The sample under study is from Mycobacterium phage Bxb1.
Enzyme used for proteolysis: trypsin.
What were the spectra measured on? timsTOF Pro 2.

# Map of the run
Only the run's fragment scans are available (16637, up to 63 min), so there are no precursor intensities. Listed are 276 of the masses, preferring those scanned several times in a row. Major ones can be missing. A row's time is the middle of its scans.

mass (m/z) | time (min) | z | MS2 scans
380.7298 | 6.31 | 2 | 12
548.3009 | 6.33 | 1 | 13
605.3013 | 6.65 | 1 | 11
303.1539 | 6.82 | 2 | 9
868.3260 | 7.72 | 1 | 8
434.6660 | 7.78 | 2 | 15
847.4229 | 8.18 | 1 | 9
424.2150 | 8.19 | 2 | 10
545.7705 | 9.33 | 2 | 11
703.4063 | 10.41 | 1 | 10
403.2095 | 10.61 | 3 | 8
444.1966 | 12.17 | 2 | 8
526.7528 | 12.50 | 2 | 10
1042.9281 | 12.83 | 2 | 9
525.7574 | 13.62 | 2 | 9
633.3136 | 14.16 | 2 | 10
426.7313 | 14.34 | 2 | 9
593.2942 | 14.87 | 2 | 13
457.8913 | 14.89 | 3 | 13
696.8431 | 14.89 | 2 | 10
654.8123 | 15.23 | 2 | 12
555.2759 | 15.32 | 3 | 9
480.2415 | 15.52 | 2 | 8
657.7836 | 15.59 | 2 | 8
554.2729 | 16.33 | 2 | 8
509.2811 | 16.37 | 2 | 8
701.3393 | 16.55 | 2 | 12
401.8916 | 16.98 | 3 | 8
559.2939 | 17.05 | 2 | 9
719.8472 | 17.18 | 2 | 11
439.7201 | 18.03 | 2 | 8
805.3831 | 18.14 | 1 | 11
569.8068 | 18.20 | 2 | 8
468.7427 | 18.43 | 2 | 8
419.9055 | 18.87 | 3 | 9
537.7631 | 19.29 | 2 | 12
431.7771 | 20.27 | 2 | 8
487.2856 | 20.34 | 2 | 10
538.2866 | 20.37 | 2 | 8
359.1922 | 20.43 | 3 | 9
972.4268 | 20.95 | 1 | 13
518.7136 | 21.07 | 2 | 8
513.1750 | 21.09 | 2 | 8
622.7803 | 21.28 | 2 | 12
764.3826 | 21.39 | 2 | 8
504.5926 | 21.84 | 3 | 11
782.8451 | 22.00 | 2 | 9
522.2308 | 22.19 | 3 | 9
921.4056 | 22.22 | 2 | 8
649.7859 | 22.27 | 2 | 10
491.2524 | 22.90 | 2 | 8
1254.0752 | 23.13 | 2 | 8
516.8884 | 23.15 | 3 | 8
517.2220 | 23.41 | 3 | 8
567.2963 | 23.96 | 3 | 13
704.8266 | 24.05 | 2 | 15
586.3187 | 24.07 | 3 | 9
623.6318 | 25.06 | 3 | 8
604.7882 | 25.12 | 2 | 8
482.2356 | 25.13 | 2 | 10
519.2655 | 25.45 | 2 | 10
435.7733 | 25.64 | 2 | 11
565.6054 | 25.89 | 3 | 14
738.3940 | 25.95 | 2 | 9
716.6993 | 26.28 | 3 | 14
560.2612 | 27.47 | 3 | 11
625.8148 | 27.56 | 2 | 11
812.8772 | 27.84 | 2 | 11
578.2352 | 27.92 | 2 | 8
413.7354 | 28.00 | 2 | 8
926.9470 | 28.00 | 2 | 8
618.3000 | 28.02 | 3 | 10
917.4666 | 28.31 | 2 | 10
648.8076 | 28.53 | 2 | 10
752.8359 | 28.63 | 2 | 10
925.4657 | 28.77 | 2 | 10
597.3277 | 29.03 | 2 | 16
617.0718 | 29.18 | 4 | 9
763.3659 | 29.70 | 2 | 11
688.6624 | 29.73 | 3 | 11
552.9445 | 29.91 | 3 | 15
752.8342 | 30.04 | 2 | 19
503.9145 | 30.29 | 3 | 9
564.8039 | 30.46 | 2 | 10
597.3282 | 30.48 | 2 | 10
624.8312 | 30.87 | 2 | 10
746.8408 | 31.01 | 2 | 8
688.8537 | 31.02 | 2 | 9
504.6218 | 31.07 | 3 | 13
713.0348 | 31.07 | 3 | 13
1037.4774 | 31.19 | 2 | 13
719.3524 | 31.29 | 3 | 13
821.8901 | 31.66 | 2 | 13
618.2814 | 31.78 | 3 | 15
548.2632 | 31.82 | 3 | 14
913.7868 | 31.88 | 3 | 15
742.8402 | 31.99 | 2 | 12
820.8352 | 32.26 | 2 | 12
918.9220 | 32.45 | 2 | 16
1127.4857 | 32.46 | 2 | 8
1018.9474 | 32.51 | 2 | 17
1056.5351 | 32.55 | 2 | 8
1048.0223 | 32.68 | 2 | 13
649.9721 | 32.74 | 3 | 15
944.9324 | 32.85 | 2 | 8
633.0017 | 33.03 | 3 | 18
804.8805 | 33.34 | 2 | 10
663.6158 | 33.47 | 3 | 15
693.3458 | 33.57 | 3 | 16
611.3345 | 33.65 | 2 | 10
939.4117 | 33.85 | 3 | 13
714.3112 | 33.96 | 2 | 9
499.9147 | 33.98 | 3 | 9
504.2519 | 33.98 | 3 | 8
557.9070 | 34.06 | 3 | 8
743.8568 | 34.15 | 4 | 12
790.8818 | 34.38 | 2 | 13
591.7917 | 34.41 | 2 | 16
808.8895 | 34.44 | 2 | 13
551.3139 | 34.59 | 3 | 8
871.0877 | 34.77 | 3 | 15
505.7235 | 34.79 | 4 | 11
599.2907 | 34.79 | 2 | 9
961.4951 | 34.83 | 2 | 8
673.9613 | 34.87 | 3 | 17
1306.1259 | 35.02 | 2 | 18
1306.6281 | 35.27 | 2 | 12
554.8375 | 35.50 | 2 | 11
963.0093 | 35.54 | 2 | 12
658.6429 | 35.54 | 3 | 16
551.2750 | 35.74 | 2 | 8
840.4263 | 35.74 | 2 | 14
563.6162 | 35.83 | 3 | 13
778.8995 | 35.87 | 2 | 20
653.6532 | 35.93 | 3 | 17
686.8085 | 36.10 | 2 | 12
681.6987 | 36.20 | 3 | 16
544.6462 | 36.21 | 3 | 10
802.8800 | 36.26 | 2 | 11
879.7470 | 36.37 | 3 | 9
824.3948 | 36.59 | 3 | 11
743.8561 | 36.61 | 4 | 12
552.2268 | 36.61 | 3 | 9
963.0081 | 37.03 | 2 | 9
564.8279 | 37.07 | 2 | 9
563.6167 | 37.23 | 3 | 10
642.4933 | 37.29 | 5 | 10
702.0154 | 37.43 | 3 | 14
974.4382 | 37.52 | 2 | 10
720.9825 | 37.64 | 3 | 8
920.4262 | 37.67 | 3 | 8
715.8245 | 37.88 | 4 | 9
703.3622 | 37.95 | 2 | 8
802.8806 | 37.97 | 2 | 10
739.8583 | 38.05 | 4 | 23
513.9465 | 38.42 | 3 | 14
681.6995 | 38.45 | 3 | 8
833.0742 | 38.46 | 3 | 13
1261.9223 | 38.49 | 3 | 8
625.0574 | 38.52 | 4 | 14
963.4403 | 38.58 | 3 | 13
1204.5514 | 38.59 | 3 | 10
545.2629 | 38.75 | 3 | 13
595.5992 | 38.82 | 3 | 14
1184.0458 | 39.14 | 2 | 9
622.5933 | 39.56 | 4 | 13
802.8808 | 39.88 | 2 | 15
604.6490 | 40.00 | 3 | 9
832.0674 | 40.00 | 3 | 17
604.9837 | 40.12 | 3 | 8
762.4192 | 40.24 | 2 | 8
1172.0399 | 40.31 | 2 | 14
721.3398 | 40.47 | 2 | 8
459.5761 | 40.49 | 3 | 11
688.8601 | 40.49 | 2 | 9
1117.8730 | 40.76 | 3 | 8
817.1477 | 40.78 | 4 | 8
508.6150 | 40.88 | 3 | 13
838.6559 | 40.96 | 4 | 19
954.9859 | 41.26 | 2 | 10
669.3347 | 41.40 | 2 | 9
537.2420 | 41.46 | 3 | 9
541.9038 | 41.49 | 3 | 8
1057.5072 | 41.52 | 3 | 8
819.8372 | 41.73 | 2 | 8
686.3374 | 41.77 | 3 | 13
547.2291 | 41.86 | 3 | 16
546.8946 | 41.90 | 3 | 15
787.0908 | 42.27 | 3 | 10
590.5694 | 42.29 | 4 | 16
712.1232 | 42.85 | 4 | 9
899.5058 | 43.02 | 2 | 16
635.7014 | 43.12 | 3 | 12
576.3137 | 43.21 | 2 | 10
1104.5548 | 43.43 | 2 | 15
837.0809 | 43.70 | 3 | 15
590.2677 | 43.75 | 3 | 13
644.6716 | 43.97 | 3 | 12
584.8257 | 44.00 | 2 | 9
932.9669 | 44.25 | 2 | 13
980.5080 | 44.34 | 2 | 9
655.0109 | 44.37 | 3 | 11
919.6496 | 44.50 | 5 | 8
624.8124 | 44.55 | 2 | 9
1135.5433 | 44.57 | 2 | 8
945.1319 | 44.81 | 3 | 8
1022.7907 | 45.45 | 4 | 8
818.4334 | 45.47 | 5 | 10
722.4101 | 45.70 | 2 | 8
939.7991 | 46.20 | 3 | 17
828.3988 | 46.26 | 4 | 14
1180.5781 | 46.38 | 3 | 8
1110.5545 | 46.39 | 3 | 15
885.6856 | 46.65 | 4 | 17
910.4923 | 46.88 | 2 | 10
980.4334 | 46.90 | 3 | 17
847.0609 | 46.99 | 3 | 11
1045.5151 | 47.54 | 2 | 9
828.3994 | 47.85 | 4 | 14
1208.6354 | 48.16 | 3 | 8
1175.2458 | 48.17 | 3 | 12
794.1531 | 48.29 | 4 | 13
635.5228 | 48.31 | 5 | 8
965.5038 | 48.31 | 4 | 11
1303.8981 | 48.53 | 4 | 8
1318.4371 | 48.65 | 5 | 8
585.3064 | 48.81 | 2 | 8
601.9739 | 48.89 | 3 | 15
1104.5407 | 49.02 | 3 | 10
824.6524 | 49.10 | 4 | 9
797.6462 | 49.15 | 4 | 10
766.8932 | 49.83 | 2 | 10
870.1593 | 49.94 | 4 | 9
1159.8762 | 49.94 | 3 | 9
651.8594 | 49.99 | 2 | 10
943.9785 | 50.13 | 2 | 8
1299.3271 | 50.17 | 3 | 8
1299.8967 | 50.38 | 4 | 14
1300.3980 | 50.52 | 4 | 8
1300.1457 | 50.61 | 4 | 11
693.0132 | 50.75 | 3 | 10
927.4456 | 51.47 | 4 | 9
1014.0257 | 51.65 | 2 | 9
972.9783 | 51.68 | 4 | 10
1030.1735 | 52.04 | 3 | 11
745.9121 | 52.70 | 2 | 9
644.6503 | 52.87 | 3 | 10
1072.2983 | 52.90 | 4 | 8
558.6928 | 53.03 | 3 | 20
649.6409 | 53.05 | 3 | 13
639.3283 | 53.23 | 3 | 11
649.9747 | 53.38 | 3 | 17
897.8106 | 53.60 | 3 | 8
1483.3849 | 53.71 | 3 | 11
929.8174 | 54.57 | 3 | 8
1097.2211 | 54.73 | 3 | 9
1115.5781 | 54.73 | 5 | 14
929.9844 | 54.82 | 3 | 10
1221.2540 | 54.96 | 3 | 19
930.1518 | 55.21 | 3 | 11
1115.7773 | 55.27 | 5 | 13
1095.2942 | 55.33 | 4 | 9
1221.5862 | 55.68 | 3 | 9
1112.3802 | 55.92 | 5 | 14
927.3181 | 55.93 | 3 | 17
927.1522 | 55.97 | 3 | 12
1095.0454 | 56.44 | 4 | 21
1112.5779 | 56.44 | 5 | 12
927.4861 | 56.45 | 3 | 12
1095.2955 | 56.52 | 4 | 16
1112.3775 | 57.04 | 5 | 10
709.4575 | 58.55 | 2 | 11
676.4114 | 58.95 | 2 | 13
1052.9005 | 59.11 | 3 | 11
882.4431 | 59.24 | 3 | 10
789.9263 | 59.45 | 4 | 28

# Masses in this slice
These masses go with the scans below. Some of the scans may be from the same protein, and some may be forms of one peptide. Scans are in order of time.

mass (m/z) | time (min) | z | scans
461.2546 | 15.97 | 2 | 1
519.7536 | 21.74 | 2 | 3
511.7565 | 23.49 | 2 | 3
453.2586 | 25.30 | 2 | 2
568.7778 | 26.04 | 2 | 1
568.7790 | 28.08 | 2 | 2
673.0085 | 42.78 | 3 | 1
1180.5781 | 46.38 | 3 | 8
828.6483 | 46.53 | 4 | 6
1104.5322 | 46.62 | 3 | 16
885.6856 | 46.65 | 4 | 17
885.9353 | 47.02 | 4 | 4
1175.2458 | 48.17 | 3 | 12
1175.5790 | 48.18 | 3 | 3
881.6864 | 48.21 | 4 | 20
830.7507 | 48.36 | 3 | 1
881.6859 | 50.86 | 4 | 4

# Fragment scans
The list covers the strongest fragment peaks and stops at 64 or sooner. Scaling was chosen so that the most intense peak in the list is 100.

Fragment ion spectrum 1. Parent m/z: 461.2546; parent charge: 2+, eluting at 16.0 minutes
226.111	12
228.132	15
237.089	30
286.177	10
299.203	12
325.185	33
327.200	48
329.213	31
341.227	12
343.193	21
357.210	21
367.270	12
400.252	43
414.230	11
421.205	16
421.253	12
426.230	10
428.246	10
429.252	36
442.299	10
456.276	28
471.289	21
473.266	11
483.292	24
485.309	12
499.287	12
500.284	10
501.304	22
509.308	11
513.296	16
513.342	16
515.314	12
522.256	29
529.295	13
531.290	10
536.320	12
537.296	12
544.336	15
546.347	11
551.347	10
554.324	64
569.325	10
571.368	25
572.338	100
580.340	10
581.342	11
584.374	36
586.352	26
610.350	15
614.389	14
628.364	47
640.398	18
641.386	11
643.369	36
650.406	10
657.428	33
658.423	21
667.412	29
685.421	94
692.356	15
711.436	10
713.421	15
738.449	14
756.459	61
Ranking:
1. TKVATAIAM[Oxidation], very strong, 99%
Source protein: Major capsid protein (14, Q9B0A7)
Assignments: 237.089 y2; 329.213 b3; 343.193 int VATA; 357.210 y4-CH4SO; 400.252 b4; 421.205 y4; 429.252 precursor-CH4SO++; 483.292 b5-H2O; 501.304 b5; 522.256 y5; 529.295 y6-CH4SO; 554.324 b6-H2O; 572.338 b6; 628.364 y7-CH4SO; 657.428 a7; 667.412 b7-H2O; 685.421 b7; 692.356 y7; 738.449 b8-H2O; 756.459 b8

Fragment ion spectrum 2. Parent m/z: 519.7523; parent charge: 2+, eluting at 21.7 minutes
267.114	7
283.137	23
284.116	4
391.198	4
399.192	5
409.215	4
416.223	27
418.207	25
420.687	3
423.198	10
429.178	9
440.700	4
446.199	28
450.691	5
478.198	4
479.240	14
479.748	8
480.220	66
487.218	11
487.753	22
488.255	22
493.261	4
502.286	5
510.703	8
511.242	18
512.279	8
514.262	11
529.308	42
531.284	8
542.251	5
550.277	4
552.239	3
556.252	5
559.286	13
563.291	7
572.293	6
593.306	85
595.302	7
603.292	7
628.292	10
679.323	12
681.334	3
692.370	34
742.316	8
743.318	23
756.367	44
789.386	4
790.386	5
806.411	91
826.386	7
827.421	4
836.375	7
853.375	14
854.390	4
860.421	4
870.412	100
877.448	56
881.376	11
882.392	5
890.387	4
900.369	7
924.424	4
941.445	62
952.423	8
Ranking:
1. PANYLGTM[Oxidation]R, very strong, 99%
Source protein: Major capsid protein (14, Q9B0A7)
Assignments: 283.137 b3; 391.198 int NYL; 416.223 y4-CH4SO; 418.207 a4; 423.198 y3; 429.178 b4-NH3; 446.199 b4; 480.220 y4; 487.753 precursor-CH4SO++; 488.255 precursor-CH4SO++ 13C; 511.242 precursor-NH3++; 529.308 y5-CH4SO; 542.251 b5-NH3; 559.286 b5; 593.306 y5; 692.370 y6-CH4SO; 756.367 y6; 806.411 y7-CH4SO; 853.375 y7-NH3; 870.412 y7; 877.448 y8-CH4SO; 924.424 y8-NH3; 941.445 y8

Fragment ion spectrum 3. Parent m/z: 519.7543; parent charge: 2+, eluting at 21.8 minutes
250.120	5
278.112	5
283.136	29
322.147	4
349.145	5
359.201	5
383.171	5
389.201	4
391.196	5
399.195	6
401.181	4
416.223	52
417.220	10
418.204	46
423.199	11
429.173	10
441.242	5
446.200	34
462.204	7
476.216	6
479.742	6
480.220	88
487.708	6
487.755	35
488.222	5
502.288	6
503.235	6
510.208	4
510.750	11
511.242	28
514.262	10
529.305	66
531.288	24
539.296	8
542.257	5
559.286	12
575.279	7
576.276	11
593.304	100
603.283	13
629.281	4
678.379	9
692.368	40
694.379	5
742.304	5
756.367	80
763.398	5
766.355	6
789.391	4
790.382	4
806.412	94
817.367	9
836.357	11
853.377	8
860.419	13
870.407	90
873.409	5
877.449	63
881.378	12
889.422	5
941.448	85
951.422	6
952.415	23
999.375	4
Same precursor as scan 2 and at about the same time. Shared peaks include that scan's b4, b5, y3, y4, y5, y6, y7 and y8.
Ranking:
1. PANYLGTM[Oxidation]R, very strong, 99%
Source protein: Major capsid protein (14, Q9B0A7)
Assignments: 278.112 int NY; 283.136 b3; 359.201 y3-CH4SO; 391.196 int NYL; 416.223 y4-CH4SO; 418.204 a4; 423.199 y3; 429.173 b4-NH3; 446.200 b4; 462.204 y4-H2O; 480.220 y4; 487.755 precursor-CH4SO++; 510.750 precursor-H2O++; 511.242 precursor-NH3++; 529.305 y5-CH4SO; 531.288 a5; 542.257 b5-NH3; 559.286 b5; 576.276 y5-NH3; 593.304 y5; 692.368 y6-CH4SO; 756.367 y6; 806.412 y7-CH4SO; 853.377 y7-NH3; 870.407 y7; 877.449 y8-CH4SO; 941.448 y8

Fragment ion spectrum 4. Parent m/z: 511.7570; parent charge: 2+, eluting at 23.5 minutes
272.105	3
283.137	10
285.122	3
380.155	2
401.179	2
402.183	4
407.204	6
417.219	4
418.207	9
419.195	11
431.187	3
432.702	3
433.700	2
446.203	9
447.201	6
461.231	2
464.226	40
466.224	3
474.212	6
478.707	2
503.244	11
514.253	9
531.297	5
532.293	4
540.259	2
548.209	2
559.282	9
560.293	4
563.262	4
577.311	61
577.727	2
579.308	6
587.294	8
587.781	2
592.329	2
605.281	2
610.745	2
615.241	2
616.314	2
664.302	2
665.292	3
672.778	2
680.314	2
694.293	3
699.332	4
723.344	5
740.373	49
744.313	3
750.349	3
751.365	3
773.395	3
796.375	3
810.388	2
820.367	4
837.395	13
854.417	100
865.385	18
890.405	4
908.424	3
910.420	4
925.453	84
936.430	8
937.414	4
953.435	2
Against scan 2, this peptide measures about 15.99 Da lighter. Recurring here: scan 2's b3, b4 and b5. Shifted by that mass: that scan's y3 to 407.204, y4 to 464.226, y5 to 577.311, y6 to 740.373, y7 to 854.417.
Ranking:
1. PANYLGTMR, very strong, 99%
Source protein: Major capsid protein (14, Q9B0A7)
Assignments: 283.137 b3; 407.204 y3; 418.207 a4; 419.195 y7-NH3++; 446.203 b4; 447.201 y4-NH3; 464.226 y4; 503.244 precursor-NH3++; 559.282 b5; 577.311 y5; 616.314 b6; 723.344 y6-NH3; 740.373 y6; 837.395 y7-NH3; 854.417 y7; 908.424 y8-NH3; 925.453 y8

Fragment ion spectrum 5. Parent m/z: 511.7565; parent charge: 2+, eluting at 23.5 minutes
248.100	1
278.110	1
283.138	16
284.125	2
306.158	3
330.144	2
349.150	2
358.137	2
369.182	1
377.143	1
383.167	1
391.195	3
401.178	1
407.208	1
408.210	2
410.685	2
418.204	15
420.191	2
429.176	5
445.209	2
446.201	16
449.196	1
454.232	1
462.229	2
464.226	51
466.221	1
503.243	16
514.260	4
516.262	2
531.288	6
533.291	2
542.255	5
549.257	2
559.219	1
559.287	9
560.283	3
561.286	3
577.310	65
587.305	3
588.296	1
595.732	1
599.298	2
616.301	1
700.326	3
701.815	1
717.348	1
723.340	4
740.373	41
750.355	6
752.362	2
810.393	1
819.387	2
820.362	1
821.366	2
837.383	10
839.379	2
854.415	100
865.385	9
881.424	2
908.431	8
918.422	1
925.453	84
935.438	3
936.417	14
Same precursor as scan 4 and at about the same time. The peaks in common include scan 4's b5, b6, y3, y4, y5, y6, y7 and y8.
Ranking:
1. PANYLGTMR, very strong, 99%
Source protein: Major capsid protein (14, Q9B0A7)
Assignments: 283.138 b3; 306.158 y2; 349.150 int ANY; 391.195 int NYL; 407.208 y3; 418.204 a4; 429.176 b4-NH3; 446.201 b4; 464.226 y4; 503.243 precursor-NH3++; 531.288 a5; 542.255 b5-NH3; 559.287 b5; 560.283 y5-NH3; 577.310 y5; 616.301 b6; 700.326 b7-NH3; 717.348 b7; 723.340 y6-NH3; 740.373 y6; 837.383 y7-NH3; 854.415 y7; 908.431 y8-NH3; 925.453 y8

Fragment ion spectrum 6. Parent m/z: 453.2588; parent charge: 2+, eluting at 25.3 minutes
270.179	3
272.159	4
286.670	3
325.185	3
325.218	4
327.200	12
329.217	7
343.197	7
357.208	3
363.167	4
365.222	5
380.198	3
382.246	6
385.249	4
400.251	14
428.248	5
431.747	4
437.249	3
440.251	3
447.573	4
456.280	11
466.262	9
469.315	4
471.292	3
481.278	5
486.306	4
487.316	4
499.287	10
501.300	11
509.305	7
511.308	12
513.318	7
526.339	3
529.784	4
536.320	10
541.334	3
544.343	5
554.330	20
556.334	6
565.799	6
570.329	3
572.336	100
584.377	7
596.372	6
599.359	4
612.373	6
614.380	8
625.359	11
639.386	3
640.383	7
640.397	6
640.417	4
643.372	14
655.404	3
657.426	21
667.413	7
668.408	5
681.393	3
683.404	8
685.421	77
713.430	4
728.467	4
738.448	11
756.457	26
Relative to scan 1, the neutral mass is about 15.99 Da lighter. Shared peaks include scan 1's b3, b4, b5, b6, b7 and b8.
Ranking:
1. TKVATAIAM, very strong, 98%
Source protein: Major capsid protein (14, Q9B0A7)
Assignments: 272.159 int VAT; 286.670 b6++; 329.217 b3; 343.197 int VATA; 382.246 b4-H2O; 400.251 b4; 501.300 b5; 544.343 a6; 554.330 b6-H2O; 572.336 b6; 657.426 a7; 667.413 b7-H2O; 685.421 b7; 728.467 a8; 738.448 b8-H2O; 756.457 b8

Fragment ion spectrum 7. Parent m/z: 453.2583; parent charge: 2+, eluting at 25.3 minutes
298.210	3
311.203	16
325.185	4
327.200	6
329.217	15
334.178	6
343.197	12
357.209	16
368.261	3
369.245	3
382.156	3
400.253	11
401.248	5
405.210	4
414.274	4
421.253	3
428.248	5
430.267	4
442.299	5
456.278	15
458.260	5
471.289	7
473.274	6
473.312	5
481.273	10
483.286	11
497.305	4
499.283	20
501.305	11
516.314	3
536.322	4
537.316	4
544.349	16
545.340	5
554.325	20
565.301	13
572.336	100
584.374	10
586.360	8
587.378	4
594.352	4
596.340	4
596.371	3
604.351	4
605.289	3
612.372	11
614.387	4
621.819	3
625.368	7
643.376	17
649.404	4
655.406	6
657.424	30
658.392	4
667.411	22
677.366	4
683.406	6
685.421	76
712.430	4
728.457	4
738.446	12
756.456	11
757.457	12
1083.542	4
The same precursor as scan 6 and at about the same time. The peaks in common include scan 6's b3, b4, b5, b6, b7 and b8.
Ranking:
1. TKVATAIAM, very strong, 99%
Source protein: Major capsid protein (14, Q9B0A7)
Assignments: 311.203 b3-H2O; 329.217 b3; 334.178 y3; 343.197 int VATA; 357.209 int ATAI; 400.253 b4; 405.210 y4; 483.286 b5-H2O; 501.305 b5; 554.325 b6-H2O; 572.336 b6; 657.424 a7; 667.411 b7-H2O; 685.421 b7; 738.446 b8-H2O; 756.456 b8

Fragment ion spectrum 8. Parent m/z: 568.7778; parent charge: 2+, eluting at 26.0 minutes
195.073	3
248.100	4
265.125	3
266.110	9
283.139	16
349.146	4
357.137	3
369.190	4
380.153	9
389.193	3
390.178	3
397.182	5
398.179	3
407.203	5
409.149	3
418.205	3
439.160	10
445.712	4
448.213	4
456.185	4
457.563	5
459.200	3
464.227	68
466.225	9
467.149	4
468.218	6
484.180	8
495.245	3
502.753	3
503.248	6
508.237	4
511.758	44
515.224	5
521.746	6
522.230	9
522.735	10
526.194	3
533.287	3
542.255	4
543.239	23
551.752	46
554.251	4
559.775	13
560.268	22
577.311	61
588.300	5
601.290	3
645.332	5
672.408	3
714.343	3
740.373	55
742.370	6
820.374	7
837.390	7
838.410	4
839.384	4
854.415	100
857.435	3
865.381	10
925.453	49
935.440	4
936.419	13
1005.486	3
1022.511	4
Relative to scan 4, the neutral mass is about 114.04 Da heavier. Shared peaks include that scan's y3, y4, y5, y6, y7 and y8. Shifted by that mass: scan 4's b3 to 397.182 (b4 here).
Ranking:
1. NPANYLGTMR, very strong, 99%
Source protein: Major capsid protein (14, Q9B0A7)
Assignments: 195.073 b2-NH3; 265.125 b3-H2O; 266.110 b3-NH3; 283.139 b3; 369.190 a4; 380.153 b4-NH3; 389.193 y3-H2O; 390.178 y3-NH3; 397.182 b4; 407.203 y3; 464.227 y4; 502.753 y9-H2O++; 503.248 y9-NH3++; 511.758 y9++; 559.775 precursor-H2O++; 560.268 precursor-NH3++; 577.311 y5; 740.373 y6; 837.390 y7-NH3; 854.415 y7; 925.453 y8; 1005.486 y9-NH3; 1022.511 y9

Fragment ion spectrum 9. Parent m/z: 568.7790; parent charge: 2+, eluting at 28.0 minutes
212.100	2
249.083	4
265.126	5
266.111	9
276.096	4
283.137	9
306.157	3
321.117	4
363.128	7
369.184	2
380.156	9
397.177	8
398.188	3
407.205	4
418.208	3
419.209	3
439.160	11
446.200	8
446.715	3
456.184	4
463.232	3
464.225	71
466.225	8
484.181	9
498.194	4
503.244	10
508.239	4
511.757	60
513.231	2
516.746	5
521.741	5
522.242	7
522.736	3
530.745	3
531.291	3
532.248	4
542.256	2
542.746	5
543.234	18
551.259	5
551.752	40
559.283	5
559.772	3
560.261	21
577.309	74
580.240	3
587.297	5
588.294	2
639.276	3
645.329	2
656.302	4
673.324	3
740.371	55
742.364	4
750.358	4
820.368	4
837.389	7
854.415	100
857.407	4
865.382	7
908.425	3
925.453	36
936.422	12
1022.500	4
The same precursor as scan 8, but 2 min later. The peaks in common include scan 8's y3, y4, y5, y6, y7, y8, y9 and y9++.
Ranking:
1. NPANYLGTMR, very strong, 99%
Source protein: Major capsid protein (14, Q9B0A7)
Assignments: 212.100 b2; 265.126 b3-H2O; 266.111 b3-NH3; 283.137 b3; 306.157 y2; 369.184 a4; 380.156 b4-NH3; 397.177 b4; 407.205 y3; 446.200 int PANY; 463.232 y8++; 464.225 y4; 503.244 y9-NH3++; 511.757 y9++; 559.283 int PANYL; 559.772 precursor-H2O++; 560.261 precursor-NH3++; 577.309 y5; 645.329 a6; 656.302 b6-NH3; 673.324 b6; 740.371 y6; 837.389 y7-NH3; 854.415 y7; 908.425 y8-NH3; 925.453 y8; 1022.500 y9

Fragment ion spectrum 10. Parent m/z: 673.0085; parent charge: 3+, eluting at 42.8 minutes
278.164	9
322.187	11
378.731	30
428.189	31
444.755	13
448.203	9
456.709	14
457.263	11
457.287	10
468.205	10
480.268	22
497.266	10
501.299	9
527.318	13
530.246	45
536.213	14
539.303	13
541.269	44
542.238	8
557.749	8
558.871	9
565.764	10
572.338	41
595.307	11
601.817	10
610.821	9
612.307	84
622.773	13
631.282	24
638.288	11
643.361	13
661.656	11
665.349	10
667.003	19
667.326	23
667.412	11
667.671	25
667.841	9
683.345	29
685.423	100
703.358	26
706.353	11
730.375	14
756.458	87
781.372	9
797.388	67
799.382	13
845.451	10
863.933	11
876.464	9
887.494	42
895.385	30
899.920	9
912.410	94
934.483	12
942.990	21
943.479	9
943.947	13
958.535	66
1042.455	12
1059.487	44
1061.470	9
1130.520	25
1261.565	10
Compared with scan 6, this peptide measures about 1111.50 Da heavier. Shared peaks include that scan's b5, b6, b7 and b8.
Ranking:
1. TKVATAIAMAFDNAALHGTN, very strong, 99%
Source protein: Major capsid protein (14, Q9B0A7)
Assignments: 278.164 b6-NH3++; 322.187 int ALH; 378.731 b8++; 428.189 y4; 448.203 y9-NH3++; 456.709 y9++; 501.299 b5; 530.246 y10++; 541.269 y5; 565.764 y11++; 572.338 b6; 601.817 b12-H2O++; 610.821 b12++; 612.307 y6; 622.773 y12-NH3++; 631.282 y12++; 667.003 precursor-H2O+++; 667.326 precursor-NH3+++; 667.412 b7-H2O; 667.841 b13++; 683.345 y7; 685.423 b7; 703.358 b14++; 730.375 b15-NH3++; 756.458 b8; 797.388 y8; 887.494 b9; 895.385 y9-NH3; 912.410 y9; 934.483 b19-NH3++; 942.990 b19++; 958.535 b10; 1042.455 y10-NH3; 1059.487 y10; 1130.520 y11; 1261.565 y12

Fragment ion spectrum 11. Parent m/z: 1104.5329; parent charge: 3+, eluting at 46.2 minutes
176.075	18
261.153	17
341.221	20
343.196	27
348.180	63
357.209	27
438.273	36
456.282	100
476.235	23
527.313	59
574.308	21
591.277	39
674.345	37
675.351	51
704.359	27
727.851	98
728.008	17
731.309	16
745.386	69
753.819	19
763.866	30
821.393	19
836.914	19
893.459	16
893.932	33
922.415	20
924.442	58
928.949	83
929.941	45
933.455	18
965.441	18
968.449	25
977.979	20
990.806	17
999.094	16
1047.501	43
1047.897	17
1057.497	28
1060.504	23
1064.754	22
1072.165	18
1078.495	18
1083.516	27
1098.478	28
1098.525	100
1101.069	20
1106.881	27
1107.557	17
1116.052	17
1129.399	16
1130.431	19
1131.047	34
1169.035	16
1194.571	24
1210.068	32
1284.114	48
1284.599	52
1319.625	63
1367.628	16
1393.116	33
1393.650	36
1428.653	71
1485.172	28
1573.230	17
Ranking:
1. VATAIAM[Oxidation]AFDNAALHGTN[Deamidated]APSAFQGYLDQSNK, moderate, 75%
2. VATAIAM[Oxidation]AFDNAALHGTNAPSAFQ[Deamidated]GYLDQSNK, very weak, 5%
These differ only in where the modification sits.
Source protein: Major capsid protein (14, Q9B0A7), if the peptide is right
Assignments under the best match: 261.153 y2; 343.196 b4; 438.273 b5-H2O; 456.282 b5; 527.313 b6; 591.277 y5; 674.345 b7; 704.359 y6; 727.851 y13++; 745.386 b8; 893.932 b18++; 924.442 y8; 968.449 y18++; 977.979 b20++; 1060.504 y20++; 1098.525 precursor-H2O+++; 1194.571 b24++; 1284.114 y24++; 1319.625 y25++; 1393.116 y26++; 1428.653 y27++; 1485.172 y28++

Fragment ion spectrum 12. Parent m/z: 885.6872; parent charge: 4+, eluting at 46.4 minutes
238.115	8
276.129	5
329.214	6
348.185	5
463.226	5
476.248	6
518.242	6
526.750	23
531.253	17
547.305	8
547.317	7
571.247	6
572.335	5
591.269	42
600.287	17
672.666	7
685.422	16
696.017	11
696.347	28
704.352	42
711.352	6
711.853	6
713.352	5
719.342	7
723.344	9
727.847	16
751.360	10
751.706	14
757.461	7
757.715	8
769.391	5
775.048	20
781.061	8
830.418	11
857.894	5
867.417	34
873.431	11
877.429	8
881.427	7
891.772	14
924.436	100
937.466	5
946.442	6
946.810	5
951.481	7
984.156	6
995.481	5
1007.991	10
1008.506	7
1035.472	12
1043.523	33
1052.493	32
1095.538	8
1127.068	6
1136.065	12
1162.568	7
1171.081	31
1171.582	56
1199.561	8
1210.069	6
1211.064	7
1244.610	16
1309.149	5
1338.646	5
Against scan 1, the neutral mass is about 2618.23 Da heavier. Recurring here: scan 1's b3, b6 and b7.
Ranking:
1. TKVATAIAM[Oxidation]AFDNAALHGTNAPSAFQGYLDQSNK, strong, 90%
Source protein: Major capsid protein (14, Q9B0A7)
Assignments: 329.214 b3; 348.185 y3; 476.248 y4; 518.242 y9-NH3++; 526.750 y9++; 531.253 int PSAFQ; 572.335 b6; 591.269 y5; 600.287 y10++; 685.422 b7; 696.017 b21+++; 696.347 b21+++ 13C; 704.352 y6; 711.352 b14++; 711.853 b14++ 13C; 719.342 y13-NH3++; 727.847 y13++; 781.061 b24+++; 867.417 y7; 881.427 precursor-NH3++++; 891.772 b27+++; 924.436 y8; 1007.991 b20++; 1035.472 y9-NH3; 1043.523 b21++; 1052.493 y9; 1095.538 y21++; 1162.568 b24-NH3++; 1171.081 b24++; 1171.582 b24++ 13C; 1199.561 y10; 1210.069 y23++; 1244.610 b25++

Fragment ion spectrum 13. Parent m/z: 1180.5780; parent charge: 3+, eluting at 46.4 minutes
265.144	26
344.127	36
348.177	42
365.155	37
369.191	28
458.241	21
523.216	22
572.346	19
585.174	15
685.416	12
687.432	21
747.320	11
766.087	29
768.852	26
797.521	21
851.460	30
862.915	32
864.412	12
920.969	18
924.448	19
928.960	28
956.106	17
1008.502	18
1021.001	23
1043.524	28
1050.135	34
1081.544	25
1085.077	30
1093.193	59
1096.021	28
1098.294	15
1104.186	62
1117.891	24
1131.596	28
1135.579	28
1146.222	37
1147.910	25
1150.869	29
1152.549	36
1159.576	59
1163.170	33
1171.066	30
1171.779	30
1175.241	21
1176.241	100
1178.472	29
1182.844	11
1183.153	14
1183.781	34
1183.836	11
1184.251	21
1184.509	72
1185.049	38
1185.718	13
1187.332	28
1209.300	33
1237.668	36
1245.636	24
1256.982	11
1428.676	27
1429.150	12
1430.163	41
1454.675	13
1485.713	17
Same neutral mass as scan 12, in a different charge state and at about the same time. Recurring here: scan 12's b6, b7, b21++, b24++ and y8.
Ranking:
1. TKVATAIAM[Oxidation]AFDNAALHGTNAPSAFQGYLDQSNK, weak, 60%
Source protein: Major capsid protein (14, Q9B0A7), if the peptide is right
Assignments: 458.241 y4-H2O; 572.346 b6; 685.416 b7; 924.448 y8; 1043.524 b21++; 1135.579 b23++; 1152.549 y22++; 1171.066 b24++; 1454.675 y13

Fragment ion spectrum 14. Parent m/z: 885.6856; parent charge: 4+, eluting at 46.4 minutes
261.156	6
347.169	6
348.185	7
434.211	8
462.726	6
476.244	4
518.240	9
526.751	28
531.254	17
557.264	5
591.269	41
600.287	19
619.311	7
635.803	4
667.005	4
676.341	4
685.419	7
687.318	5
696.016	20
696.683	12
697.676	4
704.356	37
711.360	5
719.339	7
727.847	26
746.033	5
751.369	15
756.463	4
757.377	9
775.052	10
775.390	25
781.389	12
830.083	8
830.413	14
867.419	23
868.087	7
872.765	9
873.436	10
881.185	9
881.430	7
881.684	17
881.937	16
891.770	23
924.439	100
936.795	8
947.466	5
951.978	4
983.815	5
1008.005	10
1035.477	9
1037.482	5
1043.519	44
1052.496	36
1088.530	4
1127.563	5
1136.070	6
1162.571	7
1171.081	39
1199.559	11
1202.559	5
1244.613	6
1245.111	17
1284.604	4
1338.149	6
Same precursor as scan 12 and at about the same time. Recurring here: scan 12's y6, y7, y8, y9, y9++, y10, y10++ and y13++.
Ranking:
1. TKVATAIAM[Oxidation]AFDNAALHGTNAPSAFQGYLDQSNK, strong, 90%
Source protein: Major capsid protein (14, Q9B0A7)
Assignments: 261.156 y2; 347.169 int AFQ; 348.185 y3; 434.211 y7++; 462.726 y8++; 476.244 y4; 518.240 y9-NH3++; 526.751 y9++; 531.254 int PSAFQ; 591.269 y5; 600.287 y10++; 635.803 y11++; 685.419 b7; 696.016 b21+++; 704.356 y6; 711.360 b14++; 719.339 y13-NH3++; 727.847 y13++; 756.463 b8; 757.377 b23+++; 830.083 b25+++; 830.413 b25+++ 13C; 867.419 y7; 872.765 b26+++; 881.185 precursor-H2O++++; 881.430 precursor-NH3++++; 881.684 precursor-NH3++++ 13C; 881.937 precursor-NH3++++ 13C2; 891.770 b27+++; 924.439 y8; 983.815 b29+++; 1008.005 b20++; 1035.477 y9-NH3; 1043.519 b21++; 1052.496 y9; 1162.571 b24-NH3++; 1171.081 b24++; 1199.559 y10; 1244.613 b25++

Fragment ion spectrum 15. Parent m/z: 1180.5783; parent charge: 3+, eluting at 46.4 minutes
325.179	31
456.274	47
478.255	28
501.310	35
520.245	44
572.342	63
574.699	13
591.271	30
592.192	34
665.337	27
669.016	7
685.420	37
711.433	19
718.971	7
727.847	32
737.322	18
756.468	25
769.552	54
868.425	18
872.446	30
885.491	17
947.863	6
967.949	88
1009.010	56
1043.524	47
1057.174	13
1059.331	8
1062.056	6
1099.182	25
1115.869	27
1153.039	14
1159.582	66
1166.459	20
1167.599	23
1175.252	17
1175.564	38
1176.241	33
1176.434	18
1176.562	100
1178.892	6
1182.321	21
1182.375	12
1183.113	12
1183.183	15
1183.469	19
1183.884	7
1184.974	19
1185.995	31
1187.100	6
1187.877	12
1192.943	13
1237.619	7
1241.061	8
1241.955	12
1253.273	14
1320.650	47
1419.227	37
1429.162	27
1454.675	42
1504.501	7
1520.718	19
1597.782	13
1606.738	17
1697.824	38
Same neutral mass as scan 14, in a different charge state and at about the same time. Shared peaks include that scan's b7, b8, b21++, y5 and y13++.
Ranking:
1. TKVATAIAM[Oxidation]AFDNAALHGTNAPSAFQGYLDQSNK, weak, 60%
Source protein: Major capsid protein (14, Q9B0A7), if the peptide is right
Assignments: 501.310 b5; 572.342 b6; 591.271 y5; 685.420 b7; 727.847 y13++; 756.468 b8; 885.491 b9-H2O; 967.949 y18++; 1043.524 b21++; 1454.675 y13

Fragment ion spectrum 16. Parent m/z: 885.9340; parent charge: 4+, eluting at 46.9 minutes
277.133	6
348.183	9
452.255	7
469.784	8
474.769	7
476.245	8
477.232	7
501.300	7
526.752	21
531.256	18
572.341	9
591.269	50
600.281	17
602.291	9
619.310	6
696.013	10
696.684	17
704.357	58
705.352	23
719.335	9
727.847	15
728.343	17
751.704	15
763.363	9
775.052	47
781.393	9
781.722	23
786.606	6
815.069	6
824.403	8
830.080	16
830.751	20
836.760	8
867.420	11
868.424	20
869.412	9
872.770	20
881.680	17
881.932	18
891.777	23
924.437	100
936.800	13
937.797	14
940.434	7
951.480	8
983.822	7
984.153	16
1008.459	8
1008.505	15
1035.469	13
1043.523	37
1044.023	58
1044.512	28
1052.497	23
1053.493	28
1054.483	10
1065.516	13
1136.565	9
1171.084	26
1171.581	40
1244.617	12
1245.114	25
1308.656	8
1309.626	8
Ranking:
1. TKVATAIAM[Oxidation]AFDNAALHGTNAPSAFQGYLDQSNK as its M+1 isotope, moderate, 70%
2. TKVATAIAM[Oxidation]AFDN[Deamidated]AALHGTNAPSAFQGYLDQSNK, very weak, 10%
Either deamidation, or the instrument picked a heavier isotope.
Source protein: Major capsid protein (14, Q9B0A7)
Assignments under the best match: 348.183 y3; 452.255 b9++; 476.245 y4; 501.300 b5; 526.752 y9++; 531.256 int PSAFQ; 572.341 b6; 591.269 y5; 600.281 y10++; 696.013 b21+++; 704.357 y6; 719.335 y13-NH3++; 727.847 y13++; 728.343 y13++ 13C; 763.363 y14++; 830.080 b25+++; 867.420 y7; 868.424 y7 13C; 872.770 b26+++; 891.777 b27+++; 924.437 y8; 983.822 b29+++; 984.153 b29+++ 13C; 1035.469 y9-NH3; 1043.523 b21++; 1044.023 b21++ 13C; 1052.497 y9; 1053.493 y9 13C; 1171.084 b24++; 1171.581 b24++ 13C; 1244.617 b25++; 1245.114 b25++ 13C; 1308.656 b26++

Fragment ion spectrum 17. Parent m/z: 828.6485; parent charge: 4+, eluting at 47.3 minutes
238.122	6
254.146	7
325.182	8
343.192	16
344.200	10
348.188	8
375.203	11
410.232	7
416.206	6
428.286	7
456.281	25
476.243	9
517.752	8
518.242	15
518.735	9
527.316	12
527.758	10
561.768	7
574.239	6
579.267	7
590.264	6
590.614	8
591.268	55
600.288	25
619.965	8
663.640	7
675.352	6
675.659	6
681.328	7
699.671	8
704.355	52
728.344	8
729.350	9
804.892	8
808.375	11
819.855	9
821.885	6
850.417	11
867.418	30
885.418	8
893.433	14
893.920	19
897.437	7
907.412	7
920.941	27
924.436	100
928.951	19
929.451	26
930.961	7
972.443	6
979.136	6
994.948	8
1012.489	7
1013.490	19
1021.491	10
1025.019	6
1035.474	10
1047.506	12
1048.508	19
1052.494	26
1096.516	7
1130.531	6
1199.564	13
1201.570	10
Ranking:
1. VATAIAM[Oxidation]AFDNAALHGTNAPSAFQGYLDQSNK as its M+1 isotope, moderate, 70%
2. VATAIAM[Oxidation]AFDN[Deamidated]AALHGTNAPSAFQGYLDQSNK, very weak, 10%
3. VATAIAM[Oxidation]AFDNAALHGTN[Deamidated]APSAFQGYLDQSNK, very weak, 5%
Source protein: Major capsid protein (14, Q9B0A7)
Assignments under the best match: 254.146 b3-H2O; 325.182 b4-H2O; 343.192 b4; 348.188 y3; 428.286 a5; 456.281 b5; 476.243 y4; 517.752 y9-H2O++; 518.242 y9-NH3++; 527.316 b6; 574.239 y5-NH3; 591.268 y5; 600.288 y10++; 704.355 y6; 867.418 y7; 893.433 b18++; 907.412 y8-NH3; 924.436 y8; 928.951 b19++; 929.451 b19++ 13C; 1012.489 b21-NH3++; 1035.474 y9-NH3; 1047.506 y30+++; 1052.494 y9; 1199.564 y10; 1201.570 y23-NH3++

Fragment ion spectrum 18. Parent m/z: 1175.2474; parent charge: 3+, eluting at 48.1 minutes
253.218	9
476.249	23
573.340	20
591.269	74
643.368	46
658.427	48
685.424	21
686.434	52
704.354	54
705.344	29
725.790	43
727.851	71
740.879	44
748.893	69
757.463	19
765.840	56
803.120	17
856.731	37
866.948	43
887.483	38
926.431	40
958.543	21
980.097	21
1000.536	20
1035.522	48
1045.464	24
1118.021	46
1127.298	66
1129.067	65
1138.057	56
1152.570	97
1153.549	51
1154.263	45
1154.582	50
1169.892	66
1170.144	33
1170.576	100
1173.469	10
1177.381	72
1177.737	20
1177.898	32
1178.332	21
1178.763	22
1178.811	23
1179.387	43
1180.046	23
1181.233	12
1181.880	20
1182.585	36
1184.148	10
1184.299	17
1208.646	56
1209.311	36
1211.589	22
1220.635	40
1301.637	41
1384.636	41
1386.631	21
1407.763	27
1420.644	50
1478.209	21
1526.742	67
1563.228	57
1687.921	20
Against scan 14, the neutral mass is about 15.99 Da lighter. Shared peaks include that scan's b7, y4, y5, y6 and y13++. Shifted by that mass, divided by the ion's charge: scan 14's b21++ to 1035.522.
Ranking:
1. TKVATAIAMAFDNAALHGTNAPSAFQGYLDQSNK, weak, 60%
Source protein: Major capsid protein (14, Q9B0A7), if the peptide is right
Assignments: 476.249 y4; 591.269 y5; 685.424 b7; 704.354 y6; 727.851 y13++; 958.543 b10; 1035.522 b21++; 1152.570 y22++; 1154.582 b24-NH3++; 1220.635 b12; 1384.636 y26++

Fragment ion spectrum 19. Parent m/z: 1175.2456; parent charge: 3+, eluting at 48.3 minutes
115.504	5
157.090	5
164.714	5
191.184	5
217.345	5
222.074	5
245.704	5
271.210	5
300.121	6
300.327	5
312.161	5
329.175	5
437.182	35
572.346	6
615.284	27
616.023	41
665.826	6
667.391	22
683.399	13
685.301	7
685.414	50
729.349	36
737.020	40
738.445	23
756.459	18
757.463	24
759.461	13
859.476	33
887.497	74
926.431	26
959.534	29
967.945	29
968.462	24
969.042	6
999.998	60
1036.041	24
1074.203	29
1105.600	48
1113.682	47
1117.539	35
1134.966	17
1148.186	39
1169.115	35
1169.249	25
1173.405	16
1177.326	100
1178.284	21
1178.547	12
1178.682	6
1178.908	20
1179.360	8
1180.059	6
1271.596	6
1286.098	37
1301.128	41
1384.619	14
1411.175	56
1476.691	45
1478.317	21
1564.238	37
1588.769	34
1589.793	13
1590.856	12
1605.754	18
Relative to scan 14, the neutral mass is about 16.00 Da lighter. The peaks in common include scan 14's b7 and b8. Shifted by that mass, divided by the ion's charge: scan 14's b20++ to 999.998.
Ranking:
1. TKVATAIAMAFDNAALHGTNAPSAFQGYLDQSNK, weak, 60%
Source protein: Major capsid protein (14, Q9B0A7), if the peptide is right
Assignments: 685.414 b7; 738.445 b8-H2O; 756.459 b8; 887.497 b9; 967.945 y18++; 999.998 b20++; 1105.600 b11; 1169.249 precursor-H2O+++; 1384.619 y26++; 1476.691 y28++; 1588.769 b31++

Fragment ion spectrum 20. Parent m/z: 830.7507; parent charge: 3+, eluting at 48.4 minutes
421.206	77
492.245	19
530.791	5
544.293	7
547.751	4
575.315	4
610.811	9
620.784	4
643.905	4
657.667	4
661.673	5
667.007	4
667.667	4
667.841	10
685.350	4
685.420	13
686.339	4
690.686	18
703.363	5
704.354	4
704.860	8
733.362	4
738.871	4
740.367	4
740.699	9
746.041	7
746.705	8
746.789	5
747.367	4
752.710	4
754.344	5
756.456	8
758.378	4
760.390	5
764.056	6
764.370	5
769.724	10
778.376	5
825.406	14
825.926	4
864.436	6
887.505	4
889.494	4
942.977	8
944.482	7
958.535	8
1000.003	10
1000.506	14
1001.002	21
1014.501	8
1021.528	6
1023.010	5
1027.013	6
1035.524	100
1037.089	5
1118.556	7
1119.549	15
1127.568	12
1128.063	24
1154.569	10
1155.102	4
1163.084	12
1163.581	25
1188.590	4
Relative to scan 10, the neutral mass is about 473.23 Da heavier. Recurring here: scan 10's b7, b8, b9, b10, b12++, b13++, b14++ and b19++. Moved by the same mass: scan 10's y5 to 1014.501 (y10 here).
Ranking:
1. TKVATAIAMAFDNAALHGTNAPSAF, very strong, 99%
Source protein: Major capsid protein (14, Q9B0A7)
Assignments: 421.206 y4; 492.245 y5; 544.293 b11-H2O++; 610.811 b12++; 667.841 b13++; 685.420 b7; 703.363 b14++; 738.871 b15++; 756.456 b8; 887.505 b9; 942.977 b19++; 958.535 b10; 1000.003 b20++; 1000.506 b20++ 13C; 1001.002 b20++ 13C2; 1014.501 y10; 1027.013 b21-NH3++; 1035.524 b21++; 1118.556 b23-H2O++; 1127.568 b23++; 1128.063 b23++ 13C; 1154.569 b24-NH3++; 1163.084 b24++; 1163.581 b24++ 13C

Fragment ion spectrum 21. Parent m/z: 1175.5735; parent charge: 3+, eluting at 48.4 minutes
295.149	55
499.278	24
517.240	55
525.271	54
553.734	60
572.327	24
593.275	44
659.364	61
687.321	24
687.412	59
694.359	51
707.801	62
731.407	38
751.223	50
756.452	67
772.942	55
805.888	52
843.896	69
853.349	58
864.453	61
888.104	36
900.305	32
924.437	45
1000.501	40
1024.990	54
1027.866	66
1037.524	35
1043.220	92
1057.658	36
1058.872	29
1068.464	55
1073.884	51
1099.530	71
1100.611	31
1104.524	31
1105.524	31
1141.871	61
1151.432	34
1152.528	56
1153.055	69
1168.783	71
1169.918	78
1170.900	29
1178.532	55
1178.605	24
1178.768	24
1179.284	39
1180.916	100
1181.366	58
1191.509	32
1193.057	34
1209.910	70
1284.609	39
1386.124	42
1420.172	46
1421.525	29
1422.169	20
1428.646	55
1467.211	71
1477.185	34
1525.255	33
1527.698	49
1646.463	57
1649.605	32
Ranking: not identified

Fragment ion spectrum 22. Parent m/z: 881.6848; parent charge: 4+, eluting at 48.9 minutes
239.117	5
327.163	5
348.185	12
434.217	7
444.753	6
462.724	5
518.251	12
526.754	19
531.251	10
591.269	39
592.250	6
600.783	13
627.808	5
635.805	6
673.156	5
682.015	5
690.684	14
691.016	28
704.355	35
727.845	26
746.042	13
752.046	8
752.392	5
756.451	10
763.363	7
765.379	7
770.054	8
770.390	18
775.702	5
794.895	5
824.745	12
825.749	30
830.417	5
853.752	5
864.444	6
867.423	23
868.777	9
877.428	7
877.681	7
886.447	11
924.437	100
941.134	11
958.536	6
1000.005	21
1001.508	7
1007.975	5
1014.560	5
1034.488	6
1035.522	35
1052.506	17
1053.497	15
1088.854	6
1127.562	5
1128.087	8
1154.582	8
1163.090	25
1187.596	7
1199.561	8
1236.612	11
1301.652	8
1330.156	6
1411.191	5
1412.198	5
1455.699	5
Compared with scan 14, the neutral mass is about 16.00 Da lighter. Shared peaks include that scan's y7++, y8, y8++, y9, y9++, y10, y11++ and y13++. Shifted by that mass, divided by the ion's charge: that scan's b20++ to 1000.005, b21++ to 1035.522, b21+++ to 690.684, b23+++ to 752.046, b24++ to 1163.090.
Ranking:
1. TKVATAIAMAFDNAALHGTNAPSAFQGYLDQSNK, strong, 90%
Source protein: Major capsid protein (14, Q9B0A7)
Assignments: 327.163 int APSA; 348.185 y3; 434.217 y7++; 462.724 y8++; 526.754 y9++; 531.251 int PSAFQ; 591.269 y5; 635.805 y11++; 690.684 b21+++; 691.016 b21+++ 13C; 704.355 y6; 727.845 y13++; 752.046 b23+++; 756.451 b8; 763.363 y14++; 824.745 b25+++; 867.423 y7; 877.428 precursor-NH3++++; 877.681 precursor-NH3++++ 13C; 886.447 b27+++; 924.437 y8; 958.536 b10; 1000.005 b20++; 1034.488 y9-H2O; 1035.522 b21++; 1052.506 y9; 1127.562 b23++; 1154.582 b24-NH3++; 1163.090 b24++; 1199.561 y10; 1236.612 b25++

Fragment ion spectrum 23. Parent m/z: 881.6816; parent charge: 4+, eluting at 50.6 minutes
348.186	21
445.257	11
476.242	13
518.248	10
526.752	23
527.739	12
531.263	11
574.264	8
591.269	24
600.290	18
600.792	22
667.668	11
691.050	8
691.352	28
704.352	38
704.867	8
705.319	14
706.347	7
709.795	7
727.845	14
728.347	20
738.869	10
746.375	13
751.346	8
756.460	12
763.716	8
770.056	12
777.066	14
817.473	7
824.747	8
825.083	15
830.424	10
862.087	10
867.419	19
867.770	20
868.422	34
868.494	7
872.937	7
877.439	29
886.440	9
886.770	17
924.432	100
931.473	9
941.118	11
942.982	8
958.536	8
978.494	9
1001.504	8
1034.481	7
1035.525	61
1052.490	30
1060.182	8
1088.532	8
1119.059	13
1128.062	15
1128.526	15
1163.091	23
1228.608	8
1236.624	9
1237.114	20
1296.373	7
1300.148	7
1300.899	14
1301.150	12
The same precursor as scan 22, but 2 min later. Recurring here: scan 22's y3, y5, y6, y7, y8, y9, y9++ and y13++.
Ranking:
1. TKVATAIAMAFDNAALHGTNAPSAFQGYLDQSNK, strong, 90%
Source protein: Major capsid protein (14, Q9B0A7)
Assignments: 348.186 y3; 476.242 y4; 518.248 y9-NH3++; 526.752 y9++; 591.269 y5; 600.290 y10++; 600.792 y10++ 13C; 704.352 y6; 727.845 y13++; 728.347 y13++ 13C; 738.869 b15++; 756.460 b8; 824.747 b25+++; 825.083 b25+++ 13C; 867.419 y7; 877.439 precursor-NH3++++; 886.440 b27+++; 886.770 b27+++ 13C; 924.432 y8; 942.982 b19++; 958.536 b10; 978.494 b29+++; 1034.481 y9-H2O; 1035.525 b21++; 1052.490 y9; 1088.532 b32+++; 1119.059 b23-NH3++; 1163.091 b24++; 1236.624 b25++

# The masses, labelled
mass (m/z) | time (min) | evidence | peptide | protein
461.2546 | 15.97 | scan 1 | TKVATAIAM[Oxidation] | Major capsid protein (Q9B0A7)
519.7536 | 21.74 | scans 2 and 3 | PANYLGTM[Oxidation]R | Major capsid protein (Q9B0A7)
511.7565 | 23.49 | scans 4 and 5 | PANYLGTMR | Major capsid protein (Q9B0A7)
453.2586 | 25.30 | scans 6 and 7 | TKVATAIAM | Major capsid protein (Q9B0A7)
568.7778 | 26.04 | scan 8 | NPANYLGTMR | Major capsid protein (Q9B0A7)
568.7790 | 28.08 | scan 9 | NPANYLGTMR | Major capsid protein (Q9B0A7)
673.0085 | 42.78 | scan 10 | TKVATAIAMAFDNAALHGTN | Major capsid protein (Q9B0A7)
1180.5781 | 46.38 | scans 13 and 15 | TKVATAIAM[Oxidation]AFDNAALHGTNAPSAFQGYLDQSNK (uncertain) | Major capsid protein (Q9B0A7), if the peptide is right
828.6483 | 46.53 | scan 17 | VATAIAM[Oxidation]AFDNAALHGTNAPSAFQGYLDQSNK as its M+1 isotope (modification uncertain) | Major capsid protein (Q9B0A7)
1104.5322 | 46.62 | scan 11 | VATAIAM[Oxidation]AFDNAALHGTN[Deamidated]APSAFQGYLDQSNK (uncertain) | Major capsid protein (Q9B0A7), if the peptide is right
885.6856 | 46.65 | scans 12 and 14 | TKVATAIAM[Oxidation]AFDNAALHGTNAPSAFQGYLDQSNK | Major capsid protein (Q9B0A7)
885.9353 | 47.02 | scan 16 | TKVATAIAM[Oxidation]AFDNAALHGTNAPSAFQGYLDQSNK as its M+1 isotope (uncertain) | Major capsid protein (Q9B0A7)
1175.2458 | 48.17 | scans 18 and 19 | TKVATAIAMAFDNAALHGTNAPSAFQGYLDQSNK (uncertain) | Major capsid protein (Q9B0A7), if the peptide is right
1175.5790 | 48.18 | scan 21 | unlabelled | -
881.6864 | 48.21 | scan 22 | TKVATAIAMAFDNAALHGTNAPSAFQGYLDQSNK | Major capsid protein (Q9B0A7)
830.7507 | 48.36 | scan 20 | TKVATAIAMAFDNAALHGTNAPSAF | Major capsid protein (Q9B0A7)
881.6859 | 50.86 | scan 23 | TKVATAIAMAFDNAALHGTNAPSAFQGYLDQSNK | Major capsid protein (Q9B0A7)

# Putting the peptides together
- Scans 1, 2, 3, 4, 5, 6, 7, 8, 9, 10, 12, 14, 16, 17, 20, 22 and 23: 7 peptides of Major capsid protein (14, Q9B0A7). These scans cover residues 105-148 of its 397 residues. Scans 11, 13, 15, 18 and 19 may belong here too.